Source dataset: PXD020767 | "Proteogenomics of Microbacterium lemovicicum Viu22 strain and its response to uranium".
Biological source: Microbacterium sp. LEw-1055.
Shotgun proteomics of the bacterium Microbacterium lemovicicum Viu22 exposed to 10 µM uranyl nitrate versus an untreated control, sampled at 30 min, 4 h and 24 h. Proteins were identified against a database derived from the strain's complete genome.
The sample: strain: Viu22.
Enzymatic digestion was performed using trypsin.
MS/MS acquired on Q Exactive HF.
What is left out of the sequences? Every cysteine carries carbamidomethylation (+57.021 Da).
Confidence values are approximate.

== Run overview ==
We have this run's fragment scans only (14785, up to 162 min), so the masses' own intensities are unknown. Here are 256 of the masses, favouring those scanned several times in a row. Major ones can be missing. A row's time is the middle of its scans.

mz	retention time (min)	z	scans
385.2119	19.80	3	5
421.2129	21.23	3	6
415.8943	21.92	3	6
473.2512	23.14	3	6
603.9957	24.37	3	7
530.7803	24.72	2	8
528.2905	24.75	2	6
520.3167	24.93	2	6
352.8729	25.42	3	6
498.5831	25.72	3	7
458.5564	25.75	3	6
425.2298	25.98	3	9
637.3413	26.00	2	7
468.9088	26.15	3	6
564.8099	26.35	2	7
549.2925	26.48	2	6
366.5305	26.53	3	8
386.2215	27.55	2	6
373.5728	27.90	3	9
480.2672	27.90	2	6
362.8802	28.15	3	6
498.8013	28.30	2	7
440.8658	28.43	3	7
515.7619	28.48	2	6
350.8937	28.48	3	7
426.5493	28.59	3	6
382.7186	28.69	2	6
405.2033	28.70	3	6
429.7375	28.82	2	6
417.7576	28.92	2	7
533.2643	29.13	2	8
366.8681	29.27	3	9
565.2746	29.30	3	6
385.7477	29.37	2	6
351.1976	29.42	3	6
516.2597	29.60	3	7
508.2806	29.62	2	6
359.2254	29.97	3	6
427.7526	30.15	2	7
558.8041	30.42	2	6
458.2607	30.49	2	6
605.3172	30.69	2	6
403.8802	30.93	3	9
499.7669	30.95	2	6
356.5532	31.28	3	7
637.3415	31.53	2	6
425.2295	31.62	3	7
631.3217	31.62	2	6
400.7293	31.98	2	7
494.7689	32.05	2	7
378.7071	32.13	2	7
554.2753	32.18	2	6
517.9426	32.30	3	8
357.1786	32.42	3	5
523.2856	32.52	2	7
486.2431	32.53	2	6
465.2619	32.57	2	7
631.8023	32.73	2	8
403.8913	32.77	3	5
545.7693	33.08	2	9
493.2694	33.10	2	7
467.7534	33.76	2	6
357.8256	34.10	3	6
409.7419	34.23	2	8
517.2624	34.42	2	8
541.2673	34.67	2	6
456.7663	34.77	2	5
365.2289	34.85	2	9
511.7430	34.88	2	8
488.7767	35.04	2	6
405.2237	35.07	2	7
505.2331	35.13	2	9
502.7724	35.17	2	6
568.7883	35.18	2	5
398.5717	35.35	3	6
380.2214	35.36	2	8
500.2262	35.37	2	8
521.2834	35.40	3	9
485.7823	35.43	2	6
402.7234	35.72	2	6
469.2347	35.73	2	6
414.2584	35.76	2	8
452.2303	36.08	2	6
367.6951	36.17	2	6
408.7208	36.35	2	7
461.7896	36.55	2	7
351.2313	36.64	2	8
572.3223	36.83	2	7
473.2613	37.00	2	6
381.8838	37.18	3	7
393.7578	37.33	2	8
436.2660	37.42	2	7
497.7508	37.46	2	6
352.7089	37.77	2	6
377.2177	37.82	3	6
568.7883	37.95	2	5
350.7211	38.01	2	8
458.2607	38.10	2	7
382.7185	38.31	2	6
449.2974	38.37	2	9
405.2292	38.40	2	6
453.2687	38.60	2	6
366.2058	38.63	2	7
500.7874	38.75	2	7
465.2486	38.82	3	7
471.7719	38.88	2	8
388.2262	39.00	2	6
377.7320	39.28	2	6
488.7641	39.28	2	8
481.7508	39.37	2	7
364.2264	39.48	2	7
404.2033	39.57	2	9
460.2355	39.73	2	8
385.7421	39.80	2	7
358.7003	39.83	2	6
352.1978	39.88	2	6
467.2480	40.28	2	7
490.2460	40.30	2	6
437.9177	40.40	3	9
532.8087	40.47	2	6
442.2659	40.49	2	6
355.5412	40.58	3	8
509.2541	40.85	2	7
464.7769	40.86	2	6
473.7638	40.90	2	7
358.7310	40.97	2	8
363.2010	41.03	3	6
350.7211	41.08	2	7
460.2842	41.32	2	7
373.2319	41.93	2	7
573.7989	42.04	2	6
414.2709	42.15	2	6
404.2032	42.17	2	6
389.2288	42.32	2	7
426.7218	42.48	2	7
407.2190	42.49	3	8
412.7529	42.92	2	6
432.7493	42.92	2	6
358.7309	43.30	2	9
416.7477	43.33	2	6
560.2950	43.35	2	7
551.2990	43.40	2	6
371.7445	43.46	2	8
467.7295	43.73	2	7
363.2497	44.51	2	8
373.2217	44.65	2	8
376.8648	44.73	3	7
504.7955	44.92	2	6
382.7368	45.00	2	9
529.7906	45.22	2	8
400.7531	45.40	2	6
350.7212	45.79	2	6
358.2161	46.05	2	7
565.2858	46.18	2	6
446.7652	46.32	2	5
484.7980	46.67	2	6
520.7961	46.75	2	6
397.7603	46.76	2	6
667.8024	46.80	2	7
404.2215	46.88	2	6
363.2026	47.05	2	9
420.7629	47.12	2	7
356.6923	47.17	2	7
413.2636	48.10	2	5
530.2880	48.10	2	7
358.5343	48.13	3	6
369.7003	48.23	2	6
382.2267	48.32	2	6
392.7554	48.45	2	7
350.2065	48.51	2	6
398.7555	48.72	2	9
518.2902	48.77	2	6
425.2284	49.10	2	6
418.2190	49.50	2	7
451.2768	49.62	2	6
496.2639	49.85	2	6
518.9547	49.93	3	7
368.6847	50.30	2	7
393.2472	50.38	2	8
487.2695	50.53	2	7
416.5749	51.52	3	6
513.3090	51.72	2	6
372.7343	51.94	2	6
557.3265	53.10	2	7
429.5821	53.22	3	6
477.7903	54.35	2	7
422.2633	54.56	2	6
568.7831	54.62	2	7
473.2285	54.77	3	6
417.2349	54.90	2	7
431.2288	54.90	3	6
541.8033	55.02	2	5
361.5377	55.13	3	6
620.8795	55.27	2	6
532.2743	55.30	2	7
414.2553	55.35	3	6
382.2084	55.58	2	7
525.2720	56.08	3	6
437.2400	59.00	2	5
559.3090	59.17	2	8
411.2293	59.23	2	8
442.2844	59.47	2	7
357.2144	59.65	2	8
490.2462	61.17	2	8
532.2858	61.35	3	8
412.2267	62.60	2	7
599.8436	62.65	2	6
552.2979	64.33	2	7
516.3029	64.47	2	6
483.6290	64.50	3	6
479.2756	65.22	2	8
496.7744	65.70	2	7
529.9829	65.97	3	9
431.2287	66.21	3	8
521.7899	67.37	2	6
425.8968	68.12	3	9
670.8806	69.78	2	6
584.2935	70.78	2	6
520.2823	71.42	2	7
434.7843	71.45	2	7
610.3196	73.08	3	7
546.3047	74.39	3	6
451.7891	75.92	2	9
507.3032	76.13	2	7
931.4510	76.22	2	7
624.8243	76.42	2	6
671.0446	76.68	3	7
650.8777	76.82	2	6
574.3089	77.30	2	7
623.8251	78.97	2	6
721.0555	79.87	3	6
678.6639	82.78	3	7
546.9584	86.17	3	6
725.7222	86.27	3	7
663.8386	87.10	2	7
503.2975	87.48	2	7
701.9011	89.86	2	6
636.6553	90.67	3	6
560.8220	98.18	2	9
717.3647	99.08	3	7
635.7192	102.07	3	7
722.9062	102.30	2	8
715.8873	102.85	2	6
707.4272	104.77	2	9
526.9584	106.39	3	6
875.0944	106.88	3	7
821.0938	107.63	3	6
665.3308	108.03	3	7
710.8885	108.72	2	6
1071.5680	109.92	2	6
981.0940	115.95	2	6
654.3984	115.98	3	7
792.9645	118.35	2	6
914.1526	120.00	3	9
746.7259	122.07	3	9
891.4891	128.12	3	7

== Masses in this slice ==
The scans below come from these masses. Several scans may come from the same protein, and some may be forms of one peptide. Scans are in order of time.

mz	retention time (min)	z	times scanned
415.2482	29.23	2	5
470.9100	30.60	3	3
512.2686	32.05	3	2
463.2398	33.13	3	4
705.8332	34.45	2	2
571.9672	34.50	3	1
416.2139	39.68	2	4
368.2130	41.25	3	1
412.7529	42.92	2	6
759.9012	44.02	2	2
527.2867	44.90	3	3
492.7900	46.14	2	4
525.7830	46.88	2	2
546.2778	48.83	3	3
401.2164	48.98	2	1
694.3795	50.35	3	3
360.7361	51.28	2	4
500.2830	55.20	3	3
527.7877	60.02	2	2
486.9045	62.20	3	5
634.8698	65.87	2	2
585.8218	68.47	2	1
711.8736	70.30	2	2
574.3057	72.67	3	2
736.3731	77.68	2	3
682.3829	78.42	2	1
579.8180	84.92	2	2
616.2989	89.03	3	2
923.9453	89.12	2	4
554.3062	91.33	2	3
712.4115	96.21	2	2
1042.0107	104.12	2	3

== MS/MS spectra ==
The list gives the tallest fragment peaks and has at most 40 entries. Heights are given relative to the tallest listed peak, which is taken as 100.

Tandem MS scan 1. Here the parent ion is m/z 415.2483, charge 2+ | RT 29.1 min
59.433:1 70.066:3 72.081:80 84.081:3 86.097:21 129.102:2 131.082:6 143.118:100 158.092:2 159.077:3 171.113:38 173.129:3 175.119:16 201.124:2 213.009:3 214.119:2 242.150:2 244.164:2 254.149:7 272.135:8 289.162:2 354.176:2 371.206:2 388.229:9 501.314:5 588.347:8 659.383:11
Leading candidate: AVASIVNR
Est. probability: 99%
Source protein: Solute-binding protein family 5 domain-containing protein (DC432_10055, A0A2T7WGE3, Microbacterium testaceum)
Peaks accounted for:
143.118 → a2
72.081 → Imm-V
171.113 → b2
86.097 → Imm-L/I
175.119 → y1
659.383 → y6
388.229 → y3
588.347 → y5
272.135 → y2-NH3
131.082 → internal-AS-CO
501.314 → y4
159.077 → internal-AS
173.129 → internal-SI-CO
371.206 → y3-NH3
289.162 → y2
201.124 → internal-SI
158.092 → y1-NH3
214.119 → internal-VN
242.150 → b3

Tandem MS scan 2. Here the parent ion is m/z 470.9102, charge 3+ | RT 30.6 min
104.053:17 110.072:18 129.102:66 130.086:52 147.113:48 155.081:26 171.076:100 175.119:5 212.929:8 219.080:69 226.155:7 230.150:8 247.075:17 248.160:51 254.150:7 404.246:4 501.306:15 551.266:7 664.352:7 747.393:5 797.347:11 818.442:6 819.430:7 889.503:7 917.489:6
Leading candidate: DMAHRGELPGVTK
Est. probability: 99%
Source protein: Small ribosomal subunit protein uS14 (rpsN, A0A147F112, Microbacterium testaceum)
Peaks accounted for:
219.080 → a2
129.102 → y1-H2O
130.086 → y1-NH3
248.160 → y2
147.113 → y1
155.081 → internal-PG
110.072 → Imm-H
247.075 → b2
104.053 → Imm-M
501.306 → y5
797.347 → b7
230.150 → y2-H2O
254.150 → internal-PGV
404.246 → y4

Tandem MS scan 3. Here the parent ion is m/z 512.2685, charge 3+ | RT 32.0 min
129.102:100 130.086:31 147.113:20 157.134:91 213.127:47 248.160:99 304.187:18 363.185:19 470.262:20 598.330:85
Leading candidate: ALREQLGTGM[Oxidation]VDTK
Est. probability: 90%
Source protein: Elongation factor Ts (tsf, A0A4Y3QPW3, Microbacterium testaceum)
Peaks accounted for:
129.102 → y1-H2O
248.160 → y2
157.134 → a2
598.330 → b5
130.086 → y1-NH3
147.113 → y1
363.185 → y3

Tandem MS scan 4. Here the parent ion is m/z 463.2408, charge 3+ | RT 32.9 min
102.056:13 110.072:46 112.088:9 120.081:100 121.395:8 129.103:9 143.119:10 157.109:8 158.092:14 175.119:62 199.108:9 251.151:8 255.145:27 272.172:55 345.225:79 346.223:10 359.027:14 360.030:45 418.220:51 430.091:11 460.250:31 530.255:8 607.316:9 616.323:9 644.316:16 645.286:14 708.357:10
Leading candidate: LHRGDTTFDGLR
Est. probability: 99%
Peaks accounted for:
120.081 → Imm-F
345.225 → y3
175.119 → y1
110.072 → Imm-H
460.250 → y4
158.092 → y1-NH3
708.357 → y6
112.088 → Imm-R-NH3
607.316 → y5
251.151 → b2
157.109 → y1-H2O

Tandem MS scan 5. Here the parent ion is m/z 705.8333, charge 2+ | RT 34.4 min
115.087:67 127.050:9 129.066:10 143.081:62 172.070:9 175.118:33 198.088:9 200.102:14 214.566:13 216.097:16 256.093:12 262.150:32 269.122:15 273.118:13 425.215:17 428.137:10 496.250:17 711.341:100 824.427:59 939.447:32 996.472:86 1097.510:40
Leading candidate: AAGNTGDISQAYSR
Est. probability: 99%
Peaks accounted for:
711.341 → y6
996.472 → y9
115.087 → a2
143.081 → b2
824.427 → y7
1097.510 → y10
175.118 → y1
939.447 → y8
262.150 → y2
425.215 → y3
496.250 → y4
216.097 → internal-NT
200.102 → b3
273.118 → internal-GNT
129.066 → internal-AG
198.088 → internal-NT-H2O
172.070 → internal-GN

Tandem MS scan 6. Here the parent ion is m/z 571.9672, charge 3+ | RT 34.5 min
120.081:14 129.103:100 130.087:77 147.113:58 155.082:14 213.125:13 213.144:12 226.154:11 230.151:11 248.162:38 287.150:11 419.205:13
Leading candidate: FRDMAHRGELPGVTK
Est. probability: 60%
Source protein: Small ribosomal subunit protein uS14 (rpsN, A0A147F112, Microbacterium testaceum), if the peptide is right
Peaks accounted for:
129.103 → y1-H2O
130.087 → y1-NH3
147.113 → y1
248.162 → y2
120.081 → Imm-F
155.082 → internal-PG
419.205 → b3
287.150 → b2-NH3
230.151 → y2-H2O

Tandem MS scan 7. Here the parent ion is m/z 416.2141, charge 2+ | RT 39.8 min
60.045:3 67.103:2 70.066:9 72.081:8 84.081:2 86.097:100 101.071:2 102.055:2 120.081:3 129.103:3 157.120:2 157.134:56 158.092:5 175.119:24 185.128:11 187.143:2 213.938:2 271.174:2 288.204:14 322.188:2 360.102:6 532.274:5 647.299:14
Leading candidate: ALDDELR
Est. probability: 98%
Source protein: a variant or close relative of ATPase (RSA3_12130, A0A147F626, Microbacterium testaceum)
Peaks accounted for:
86.097 → Imm-L/I
157.134 → a2
175.119 → y1
288.204 → y2
647.299 → y5
185.128 → b2
360.102 → internal-DDE
158.092 → y1-NH3
532.274 → y4
102.055 → Imm-E
271.174 → y2-NH3

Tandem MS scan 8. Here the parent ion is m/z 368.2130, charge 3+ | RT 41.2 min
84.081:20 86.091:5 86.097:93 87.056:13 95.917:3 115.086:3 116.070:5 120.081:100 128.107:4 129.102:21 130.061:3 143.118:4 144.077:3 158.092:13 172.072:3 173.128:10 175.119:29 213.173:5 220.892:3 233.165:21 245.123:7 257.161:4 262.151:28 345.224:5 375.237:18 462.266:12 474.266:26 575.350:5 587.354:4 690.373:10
Leading candidate: NGLKDLSISR
Est. probability: 99%
Source protein: Methionine--tRNA ligase (metG, A0A147EYG1, Microbacterium testaceum)
Peaks accounted for:
86.097 → Imm-L/I
175.119 → y1
262.151 → y2
84.081 → Imm-K-NH3
375.237 → y3
158.092 → y1-NH3
87.056 → a1
462.266 → y4
690.373 → y6
245.123 → y2-NH3
575.350 → y5
257.161 → a3
172.072 → b2
144.077 → a2

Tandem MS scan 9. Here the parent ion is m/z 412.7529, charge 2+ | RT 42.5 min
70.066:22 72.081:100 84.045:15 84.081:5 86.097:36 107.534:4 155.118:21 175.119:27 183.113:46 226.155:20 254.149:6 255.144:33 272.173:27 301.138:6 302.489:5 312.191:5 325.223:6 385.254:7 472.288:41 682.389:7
Leading candidate: LATPGLPR
Est. probability: 50%
Source protein: IS481-like element IS5564 family transposase (NMQ05_12945, A0ACD4B3W6, Microbacterium maritypicum), if the peptide is right
Peaks accounted for:
86.097 → Imm-L/I
255.144 → y2-NH3
175.119 → y1
272.173 → y2
70.066 → Imm-P
385.254 → y3

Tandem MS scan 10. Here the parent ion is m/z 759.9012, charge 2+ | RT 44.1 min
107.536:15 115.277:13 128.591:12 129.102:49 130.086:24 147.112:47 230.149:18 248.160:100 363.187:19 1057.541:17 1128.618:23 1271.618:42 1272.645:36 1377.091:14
Relative to scan 3, this peptide measures about 16.00 Da lighter. The peaks in common include scan 3's y1, y2 and y3.
Leading candidate: ALREQLGTGMVDTK
Est. probability: 90%
Source protein: Elongation factor Ts (tsf, A0A4Y3QPW3, Microbacterium testaceum)
Peaks accounted for:
248.160 → y2
129.102 → y1-H2O
147.112 → y1
130.086 → y1-NH3
363.187 → y3
230.149 → y2-H2O
1057.541 → b10

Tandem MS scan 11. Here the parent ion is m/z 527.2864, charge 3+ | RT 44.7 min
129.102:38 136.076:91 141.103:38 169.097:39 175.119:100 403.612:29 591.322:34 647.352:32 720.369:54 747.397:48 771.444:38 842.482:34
Leading candidate: RVTYAELTDEVKR
Est. probability: 90%
Peaks accounted for:
175.119 → y1
136.076 → Imm-Y
720.369 → b6
747.397 → y6
591.322 → b5
842.482 → y7-H2O

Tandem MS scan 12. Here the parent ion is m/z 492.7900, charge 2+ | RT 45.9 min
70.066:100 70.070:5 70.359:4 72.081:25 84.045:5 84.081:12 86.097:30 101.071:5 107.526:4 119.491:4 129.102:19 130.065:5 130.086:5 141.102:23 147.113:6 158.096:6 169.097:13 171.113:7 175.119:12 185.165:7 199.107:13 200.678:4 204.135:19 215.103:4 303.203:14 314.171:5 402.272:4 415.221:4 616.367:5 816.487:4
Leading candidate: APTVDVVVGK
Est. probability: 99%
Peaks accounted for:
70.066 → Imm-P
72.081 → Imm-V
141.102 → a2
204.135 → y2
129.102 → y1-H2O
303.203 → y3
199.107 → internal-PT
169.097 → b2
84.081 → Imm-K-NH3
171.113 → internal-PT-CO
147.113 → y1
130.086 → y1-NH3
314.171 → internal-VDV
616.367 → y6
816.487 → y8
215.103 → internal-VD
402.272 → y4
415.221 → internal-TVDV

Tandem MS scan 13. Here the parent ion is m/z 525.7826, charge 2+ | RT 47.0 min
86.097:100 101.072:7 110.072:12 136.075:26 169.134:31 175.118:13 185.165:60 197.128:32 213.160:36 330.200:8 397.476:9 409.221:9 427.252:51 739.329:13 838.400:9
Leading candidate: VLVNSEFSR
Est. probability: 99%
Peaks accounted for:
86.097 → Imm-L/I
185.165 → a2
213.160 → b2
175.118 → y1
739.329 → y6
838.400 → y7
409.221 → y3

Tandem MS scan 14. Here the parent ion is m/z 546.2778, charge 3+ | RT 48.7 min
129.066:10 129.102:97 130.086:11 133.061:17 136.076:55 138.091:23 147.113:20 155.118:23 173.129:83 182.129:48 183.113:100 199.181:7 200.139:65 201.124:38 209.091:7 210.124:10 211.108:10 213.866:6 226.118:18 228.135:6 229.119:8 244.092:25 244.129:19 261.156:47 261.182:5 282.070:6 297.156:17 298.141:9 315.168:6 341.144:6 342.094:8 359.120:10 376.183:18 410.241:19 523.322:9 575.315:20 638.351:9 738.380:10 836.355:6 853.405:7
Leading candidate: QVSLLDQDYAKDNK
Est. probability: 99%
Source protein: Elongation factor Ts (tsf, A0A4Y3QPW3, Microbacterium testaceum)
Peaks accounted for:
129.102 → y1-H2O
200.139 → a2
136.076 → Imm-Y
261.156 → y2
575.315 → y5
147.113 → y1
244.129 → y2-NH3
410.241 → b4-H2O
376.183 → y3
297.156 → b3-H2O
130.086 → y1-NH3
738.380 → y6
211.108 → b2-NH3
210.124 → b2-H2O
359.120 → internal-DQD
298.141 → b3-NH3
638.351 → b6-H2O
523.322 → b5-H2O
853.405 → y7
228.135 → b2
315.168 → b3

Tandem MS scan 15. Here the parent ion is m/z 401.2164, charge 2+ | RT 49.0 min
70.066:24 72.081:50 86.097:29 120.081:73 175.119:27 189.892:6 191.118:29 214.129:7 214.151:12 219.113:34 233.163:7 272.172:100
Leading candidate: FAVPDPR
Est. probability: 90%
Peaks accounted for:
272.172 → y2
120.081 → Imm-F
72.081 → Imm-V
219.113 → b2
191.118 → a2
175.119 → y1
70.066 → Imm-P

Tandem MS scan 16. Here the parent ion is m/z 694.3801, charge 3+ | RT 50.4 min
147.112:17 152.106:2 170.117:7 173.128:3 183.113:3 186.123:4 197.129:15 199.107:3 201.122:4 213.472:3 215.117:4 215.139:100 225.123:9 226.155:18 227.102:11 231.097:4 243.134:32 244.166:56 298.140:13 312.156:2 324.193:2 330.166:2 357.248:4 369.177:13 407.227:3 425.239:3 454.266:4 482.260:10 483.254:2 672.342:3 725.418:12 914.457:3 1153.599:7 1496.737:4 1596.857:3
Leading candidate: EIVTEISRNEGKPEAALPK
Est. probability: 90%
Source protein: Elongation factor Ts (tsf, A0A4Y3QPW3, Microbacterium testaceum)
Peaks accounted for:
215.139 → a2
244.166 → y2
243.134 → b2
226.155 → y2-H2O
147.112 → y1
298.140 → internal-PEA
369.177 → internal-PEAA
725.418 → y7
227.102 → internal-PE
482.260 → internal-PEAAL
225.123 → b2-H2O
357.248 → y3
231.097 → internal-TE
186.123 → internal-GK
201.122 → internal-VT
183.113 → internal-VT-H2O
173.128 → internal-VT-CO
425.239 → b4-H2O
199.107 → internal-PE-CO
324.193 → b3-H2O
312.156 → internal-VTE-H2O
330.166 → internal-VTE

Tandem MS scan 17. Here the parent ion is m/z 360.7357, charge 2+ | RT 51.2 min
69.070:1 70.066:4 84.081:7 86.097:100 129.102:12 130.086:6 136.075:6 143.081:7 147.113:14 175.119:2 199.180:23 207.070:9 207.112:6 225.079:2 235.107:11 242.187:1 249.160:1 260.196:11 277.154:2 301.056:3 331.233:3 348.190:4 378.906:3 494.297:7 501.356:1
Leading candidate: no confident match

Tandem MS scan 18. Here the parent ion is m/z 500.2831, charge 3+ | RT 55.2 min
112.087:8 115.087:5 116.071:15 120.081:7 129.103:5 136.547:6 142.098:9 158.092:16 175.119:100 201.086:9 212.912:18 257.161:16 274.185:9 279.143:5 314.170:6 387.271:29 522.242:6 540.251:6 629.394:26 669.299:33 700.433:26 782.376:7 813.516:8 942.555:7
Leading candidate: ERRDELAEIIVR
Est. probability: 99%
Peaks accounted for:
175.119 → y1
669.299 → b5-NH3
387.271 → y3
629.394 → y5
700.433 → y6
158.092 → y1-NH3
257.161 → y2-NH3
201.086 → internal-AE
274.185 → y2
112.087 → Imm-R-NH3
813.516 → y7
782.376 → b6-NH3
942.555 → y8
540.251 → b4-NH3
314.170 → internal-ELA
279.143 → b4++

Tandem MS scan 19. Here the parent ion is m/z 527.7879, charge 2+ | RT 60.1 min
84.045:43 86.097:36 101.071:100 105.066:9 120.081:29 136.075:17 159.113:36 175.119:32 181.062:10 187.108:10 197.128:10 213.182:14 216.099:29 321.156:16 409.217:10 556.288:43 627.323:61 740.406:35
Leading candidate: VSQLAFAYR
Est. probability: 99%
Peaks accounted for:
101.071 → Imm-Q
627.323 → y5
84.045 → Imm-Q-NH3
556.288 → y4
159.113 → a2
86.097 → Imm-L/I
740.406 → y6
175.119 → y1
216.099 → internal-SQ
120.081 → Imm-F
136.075 → Imm-Y
321.156 → y2-NH3
187.108 → b2
409.217 → y3

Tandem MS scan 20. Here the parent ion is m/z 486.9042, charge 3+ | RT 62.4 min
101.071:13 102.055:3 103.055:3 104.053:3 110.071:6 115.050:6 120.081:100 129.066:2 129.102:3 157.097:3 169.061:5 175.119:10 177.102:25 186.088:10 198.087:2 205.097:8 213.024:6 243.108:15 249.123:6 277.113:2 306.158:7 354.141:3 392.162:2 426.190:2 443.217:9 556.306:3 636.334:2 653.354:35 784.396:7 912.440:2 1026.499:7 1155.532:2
Leading candidate: VGFEGGQMPLHMR
Est. probability: 99%
Source protein: Large ribosomal subunit protein uL15 (rplO, A0A4Y3QFX1, Microbacterium testaceum)
Peaks accounted for:
120.081 → Imm-F
653.354 → y5
177.102 → internal-GF-CO
243.108 → internal-GGQ
101.071 → Imm-Q
175.119 → y1
186.088 → internal-GQ
443.217 → y3
205.097 → internal-GF
1026.499 → y9
784.396 → y6
306.158 → y2
110.071 → Imm-H
115.050 → internal-GG
157.097 → b2
102.055 → Imm-E
556.306 → y4
129.102 → a2
104.053 → Imm-M
426.190 → y3-NH3
1155.532 → y10
912.440 → y7
636.334 → y5-NH3

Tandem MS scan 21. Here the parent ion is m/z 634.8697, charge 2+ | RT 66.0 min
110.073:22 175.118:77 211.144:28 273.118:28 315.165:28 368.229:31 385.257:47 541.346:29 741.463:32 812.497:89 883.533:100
Leading candidate: ISNAAASLGVPLR
Est. probability: 99%
Peaks accounted for:
883.533 → y9
812.497 → y8
175.118 → y1
385.257 → y3
741.463 → y7
368.229 → y3-NH3
541.346 → y5
273.118 → internal-SNA
211.144 → internal-PL
315.165 → b3

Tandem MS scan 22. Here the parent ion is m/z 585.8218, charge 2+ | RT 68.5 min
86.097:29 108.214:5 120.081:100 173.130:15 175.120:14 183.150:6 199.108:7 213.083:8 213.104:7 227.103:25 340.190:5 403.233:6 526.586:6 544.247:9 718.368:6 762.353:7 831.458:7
Leading candidate: LPELTVDEVR
Est. probability: 90%
Peaks accounted for:
86.097 → Imm-L/I
175.120 → y1
831.458 → y7
403.233 → y3
183.150 → a2
340.190 → b3

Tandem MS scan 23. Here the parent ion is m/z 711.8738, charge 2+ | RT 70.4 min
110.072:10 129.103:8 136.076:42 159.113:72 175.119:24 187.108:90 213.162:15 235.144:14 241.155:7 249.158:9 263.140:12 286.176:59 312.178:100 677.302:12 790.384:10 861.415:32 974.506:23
Leading candidate: SVVYLALSYDHR
Est. probability: 99%
Peaks accounted for:
312.178 → y2
187.108 → b2
159.113 → a2
286.176 → b3
136.076 → Imm-Y
861.415 → y7
175.119 → y1
974.506 → y8
235.144 → internal-VY-CO
677.302 → y5
263.140 → internal-VY
790.384 → y6
110.072 → Imm-H

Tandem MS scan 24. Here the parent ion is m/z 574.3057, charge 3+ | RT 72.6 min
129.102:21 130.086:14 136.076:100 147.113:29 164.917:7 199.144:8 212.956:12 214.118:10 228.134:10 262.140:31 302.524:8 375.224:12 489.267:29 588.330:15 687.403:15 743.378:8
Leading candidate: NPFRVEYQVVNLDK
Est. probability: 99%
Source protein: Large ribosomal subunit protein uL15 (rplO, A0A4Y3QFX1, Microbacterium testaceum)
Peaks accounted for:
136.076 → Imm-Y
262.140 → y2
147.113 → y1
489.267 → y4
129.102 → y1-H2O
588.330 → y5
687.403 → y6
130.086 → y1-NH3
375.224 → y3
214.118 → internal-VN
228.134 → internal-QV
743.378 → b6
199.144 → internal-VV

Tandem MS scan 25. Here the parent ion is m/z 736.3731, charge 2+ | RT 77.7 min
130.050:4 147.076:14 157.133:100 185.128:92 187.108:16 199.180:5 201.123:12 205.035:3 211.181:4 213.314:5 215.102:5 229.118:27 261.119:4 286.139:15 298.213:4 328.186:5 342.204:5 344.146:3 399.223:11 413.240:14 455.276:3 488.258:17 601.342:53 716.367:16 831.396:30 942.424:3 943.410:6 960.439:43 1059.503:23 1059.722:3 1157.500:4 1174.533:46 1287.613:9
Leading candidate: ALIDVEDDIRANQ
Est. probability: 99%
Peaks accounted for:
157.133 → a2
185.128 → b2
601.342 → y5
1174.533 → y10
960.439 → y8
831.396 → y7
229.118 → internal-ID
1059.503 → y9
488.258 → y4
187.108 → internal-DV-CO
716.367 → y6
413.240 → b4
147.076 → y1
201.123 → internal-ID-CO
1287.613 → y11
943.410 → y8-NH3
328.186 → internal-IDV
342.204 → internal-LID
215.102 → internal-DV
298.213 → b3
261.119 → y2
130.050 → y1-NH3
1157.500 → y10-NH3
942.424 → y8-H2O
344.146 → internal-DVE
455.276 → internal-IRAN

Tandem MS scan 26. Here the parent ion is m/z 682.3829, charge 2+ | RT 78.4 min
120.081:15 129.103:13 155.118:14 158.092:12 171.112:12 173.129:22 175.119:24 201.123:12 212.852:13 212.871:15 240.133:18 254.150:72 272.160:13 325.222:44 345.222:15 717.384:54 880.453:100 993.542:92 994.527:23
Leading candidate: LGTVLYTAAEGLR
Est. probability: 99%
Source protein: Methionine--tRNA ligase (metG, A0A147EYG1, Microbacterium testaceum)
Peaks accounted for:
880.453 → y8
993.542 → y9
254.150 → b3-H2O
717.384 → y7
175.119 → y1
173.129 → internal-TV-CO
345.222 → y3
272.160 → b3
158.092 → y1-NH3
171.112 → b2
201.123 → internal-TV

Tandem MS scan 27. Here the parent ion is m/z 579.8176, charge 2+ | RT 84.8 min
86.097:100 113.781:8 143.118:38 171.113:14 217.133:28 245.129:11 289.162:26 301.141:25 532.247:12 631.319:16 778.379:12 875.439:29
Leading candidate: GLLPFVQDNR
Est. probability: 99%
Peaks accounted for:
86.097 → Imm-L/I
143.118 → a2
875.439 → y7
217.133 → internal-PF-CO
289.162 → y2
631.319 → y5
171.113 → b2
532.247 → y4
778.379 → y6
245.129 → internal-PF

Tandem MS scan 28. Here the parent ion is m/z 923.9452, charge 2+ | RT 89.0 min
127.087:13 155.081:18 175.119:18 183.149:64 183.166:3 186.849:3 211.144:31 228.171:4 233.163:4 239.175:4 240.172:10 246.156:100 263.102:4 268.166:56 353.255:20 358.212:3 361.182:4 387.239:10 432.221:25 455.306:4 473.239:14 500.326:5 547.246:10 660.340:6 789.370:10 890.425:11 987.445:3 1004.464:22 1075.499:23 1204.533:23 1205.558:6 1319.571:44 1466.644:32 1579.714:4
Leading candidate: LGPLFDEANTELDADAR
Est. probability: 99%
Peaks accounted for:
246.156 → y2
183.149 → internal-PL-CO
268.166 → b3
1319.571 → y12
1466.644 → y13
211.144 → internal-PL
432.221 → y4
1204.533 → y11
1075.499 → y10
1004.464 → y9
155.081 → internal-GP
175.119 → y1
473.239 → internal-PLFD
127.087 → internal-GP-CO
890.425 → y8
547.246 → y5
240.172 → a3
789.370 → y7
660.340 → y6
263.102 → internal-FD
361.182 → y3
1579.714 → y14
987.445 → y9-NH3
358.212 → internal-PLF

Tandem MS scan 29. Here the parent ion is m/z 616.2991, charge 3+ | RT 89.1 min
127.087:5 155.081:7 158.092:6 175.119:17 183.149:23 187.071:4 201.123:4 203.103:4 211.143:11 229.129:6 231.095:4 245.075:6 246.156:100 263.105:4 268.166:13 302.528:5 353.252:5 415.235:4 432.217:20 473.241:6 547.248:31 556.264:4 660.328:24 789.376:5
Same neutral mass as scan 28, in a different charge state and at about the same time. Recurring here: that scan's b3, y1, y2, y4, y5, y6 and y7.
Leading candidate: LGPLFDEANTELDADAR
Est. probability: 90%
Peaks accounted for:
246.156 → y2
547.248 → y5
660.328 → y6
183.149 → internal-PL-CO
432.217 → y4
175.119 → y1
268.166 → b3
211.143 → internal-PL
155.081 → internal-GP
473.241 → internal-PLFD
158.092 → y1-NH3
245.075 → internal-DE
229.129 → y2-NH3
789.376 → y7
127.087 → internal-GP-CO
415.235 → internal-GPLF
187.071 → internal-DA
231.095 → internal-TE
203.103 → internal-TE-CO

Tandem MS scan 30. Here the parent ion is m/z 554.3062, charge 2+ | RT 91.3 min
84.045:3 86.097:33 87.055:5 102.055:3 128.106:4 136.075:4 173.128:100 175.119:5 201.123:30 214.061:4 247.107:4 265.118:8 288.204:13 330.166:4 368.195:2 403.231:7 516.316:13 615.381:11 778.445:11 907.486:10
Leading candidate: SIEYVLDRL
Est. probability: 99%
Peaks accounted for:
173.128 → a2
86.097 → Imm-L/I
201.123 → b2
516.316 → y4
288.204 → y2
615.381 → y5
778.445 → y6
907.486 → y7
403.231 → y3
330.166 → b3
136.075 → Imm-Y
84.045 → Imm-E-H2O
102.055 → Imm-E

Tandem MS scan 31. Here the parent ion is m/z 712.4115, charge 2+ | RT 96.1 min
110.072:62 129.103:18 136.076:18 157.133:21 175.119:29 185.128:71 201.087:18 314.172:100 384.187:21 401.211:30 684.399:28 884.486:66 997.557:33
Leading candidate: IAELIAEGLLPER
Est. probability: 99%
Peaks accounted for:
314.172 → b3
185.128 → b2
884.486 → y8
997.557 → y9
401.211 → y3
175.119 → y1
684.399 → y6
384.187 → y3-NH3
157.133 → a2
201.087 → internal-AE

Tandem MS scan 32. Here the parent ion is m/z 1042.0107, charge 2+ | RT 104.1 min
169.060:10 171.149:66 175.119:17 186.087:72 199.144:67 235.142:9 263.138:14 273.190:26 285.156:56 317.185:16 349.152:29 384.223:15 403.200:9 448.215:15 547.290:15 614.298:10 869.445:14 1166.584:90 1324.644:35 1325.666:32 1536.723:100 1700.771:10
Leading candidate: VVGQYPDGTPAEALAYFER
Est. probability: 90%
Source protein: ATPase (RSA3_12130, A0A147F626, Microbacterium testaceum)
Peaks accounted for:
1536.723 → y14
1166.584 → y10
186.087 → internal-GQ
199.144 → b2
171.149 → a2
285.156 → internal-VGQ
1324.644 → y12
349.152 → internal-GQY
175.119 → y1
547.290 → b5
384.223 → b4
869.445 → y7
614.298 → y4

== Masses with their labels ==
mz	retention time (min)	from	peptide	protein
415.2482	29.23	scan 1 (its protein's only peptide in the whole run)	AVASIVNR	Solute-binding protein family 5 domain-containing protein (A0A2T7WGE3) (rests on one peptide)
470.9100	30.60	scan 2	DMAHRGELPGVTK	rpsN
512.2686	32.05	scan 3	ALREQLGTGM[Oxidation]VDTK	tsf
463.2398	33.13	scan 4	LHRGDTTFDGLR	-
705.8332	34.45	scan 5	AAGNTGDISQAYSR	-
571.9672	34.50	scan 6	FRDMAHRGELPGVTK (uncertain)	rpsN, if the peptide is right
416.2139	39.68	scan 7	ALDDELR	a variant or close relative of ATPase (A0A147F626)
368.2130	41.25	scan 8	NGLKDLSISR	metG
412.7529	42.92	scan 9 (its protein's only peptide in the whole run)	LATPGLPR (uncertain)	IS481-like element IS5564 family transposase (A0ACD4B3W6), if the peptide is right (rests on one peptide)
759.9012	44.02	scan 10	ALREQLGTGMVDTK	tsf
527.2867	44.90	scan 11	RVTYAELTDEVKR	-
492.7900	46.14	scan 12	APTVDVVVGK	-
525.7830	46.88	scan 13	VLVNSEFSR	-
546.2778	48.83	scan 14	QVSLLDQDYAKDNK	tsf
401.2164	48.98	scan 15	FAVPDPR	-
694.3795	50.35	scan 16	EIVTEISRNEGKPEAALPK	tsf
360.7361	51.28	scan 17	not assigned	-
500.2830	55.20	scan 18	ERRDELAEIIVR	-
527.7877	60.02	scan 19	VSQLAFAYR	-
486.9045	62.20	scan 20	VGFEGGQMPLHMR	rplO
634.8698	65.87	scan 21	ISNAAASLGVPLR	-
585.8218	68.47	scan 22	LPELTVDEVR	-
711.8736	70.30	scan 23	SVVYLALSYDHR	-
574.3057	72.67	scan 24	NPFRVEYQVVNLDK	rplO
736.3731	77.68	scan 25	ALIDVEDDIRANQ	-
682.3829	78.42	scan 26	LGTVLYTAAEGLR	metG
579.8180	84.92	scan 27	GLLPFVQDNR	-
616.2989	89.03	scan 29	LGPLFDEANTELDADAR	-
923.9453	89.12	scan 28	LGPLFDEANTELDADAR	-
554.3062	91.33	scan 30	SIEYVLDRL	-
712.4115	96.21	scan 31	IAELIAEGLLPER	-
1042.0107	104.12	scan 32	VVGQYPDGTPAEALAYFER	ATPase (A0A147F626)

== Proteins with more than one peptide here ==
- Scans 3, 10, 14 and 16: 3 peptides of Elongation factor Ts (tsf, A0A4Y3QPW3, Microbacterium testaceum). These scans cover residues 11-24, 208-226 and 238-251 of its 275 residues.
- Scans 7 and 32: 2 peptides of ATPase (RSA3_12130, A0A147F626, Microbacterium testaceum) or of its close relatives.
- Scans 8 and 26: 2 peptides of Methionine--tRNA ligase (metG, A0A147EYG1, Microbacterium testaceum). These scans cover residues 207-216 and 449-461 of its 524 residues.
- Scans 20 and 24: 2 peptides of Large ribosomal subunit protein uL15 (rplO, A0A4Y3QFX1, Microbacterium testaceum). These scans cover residues 80-92 and 101-114 of its 177 residues.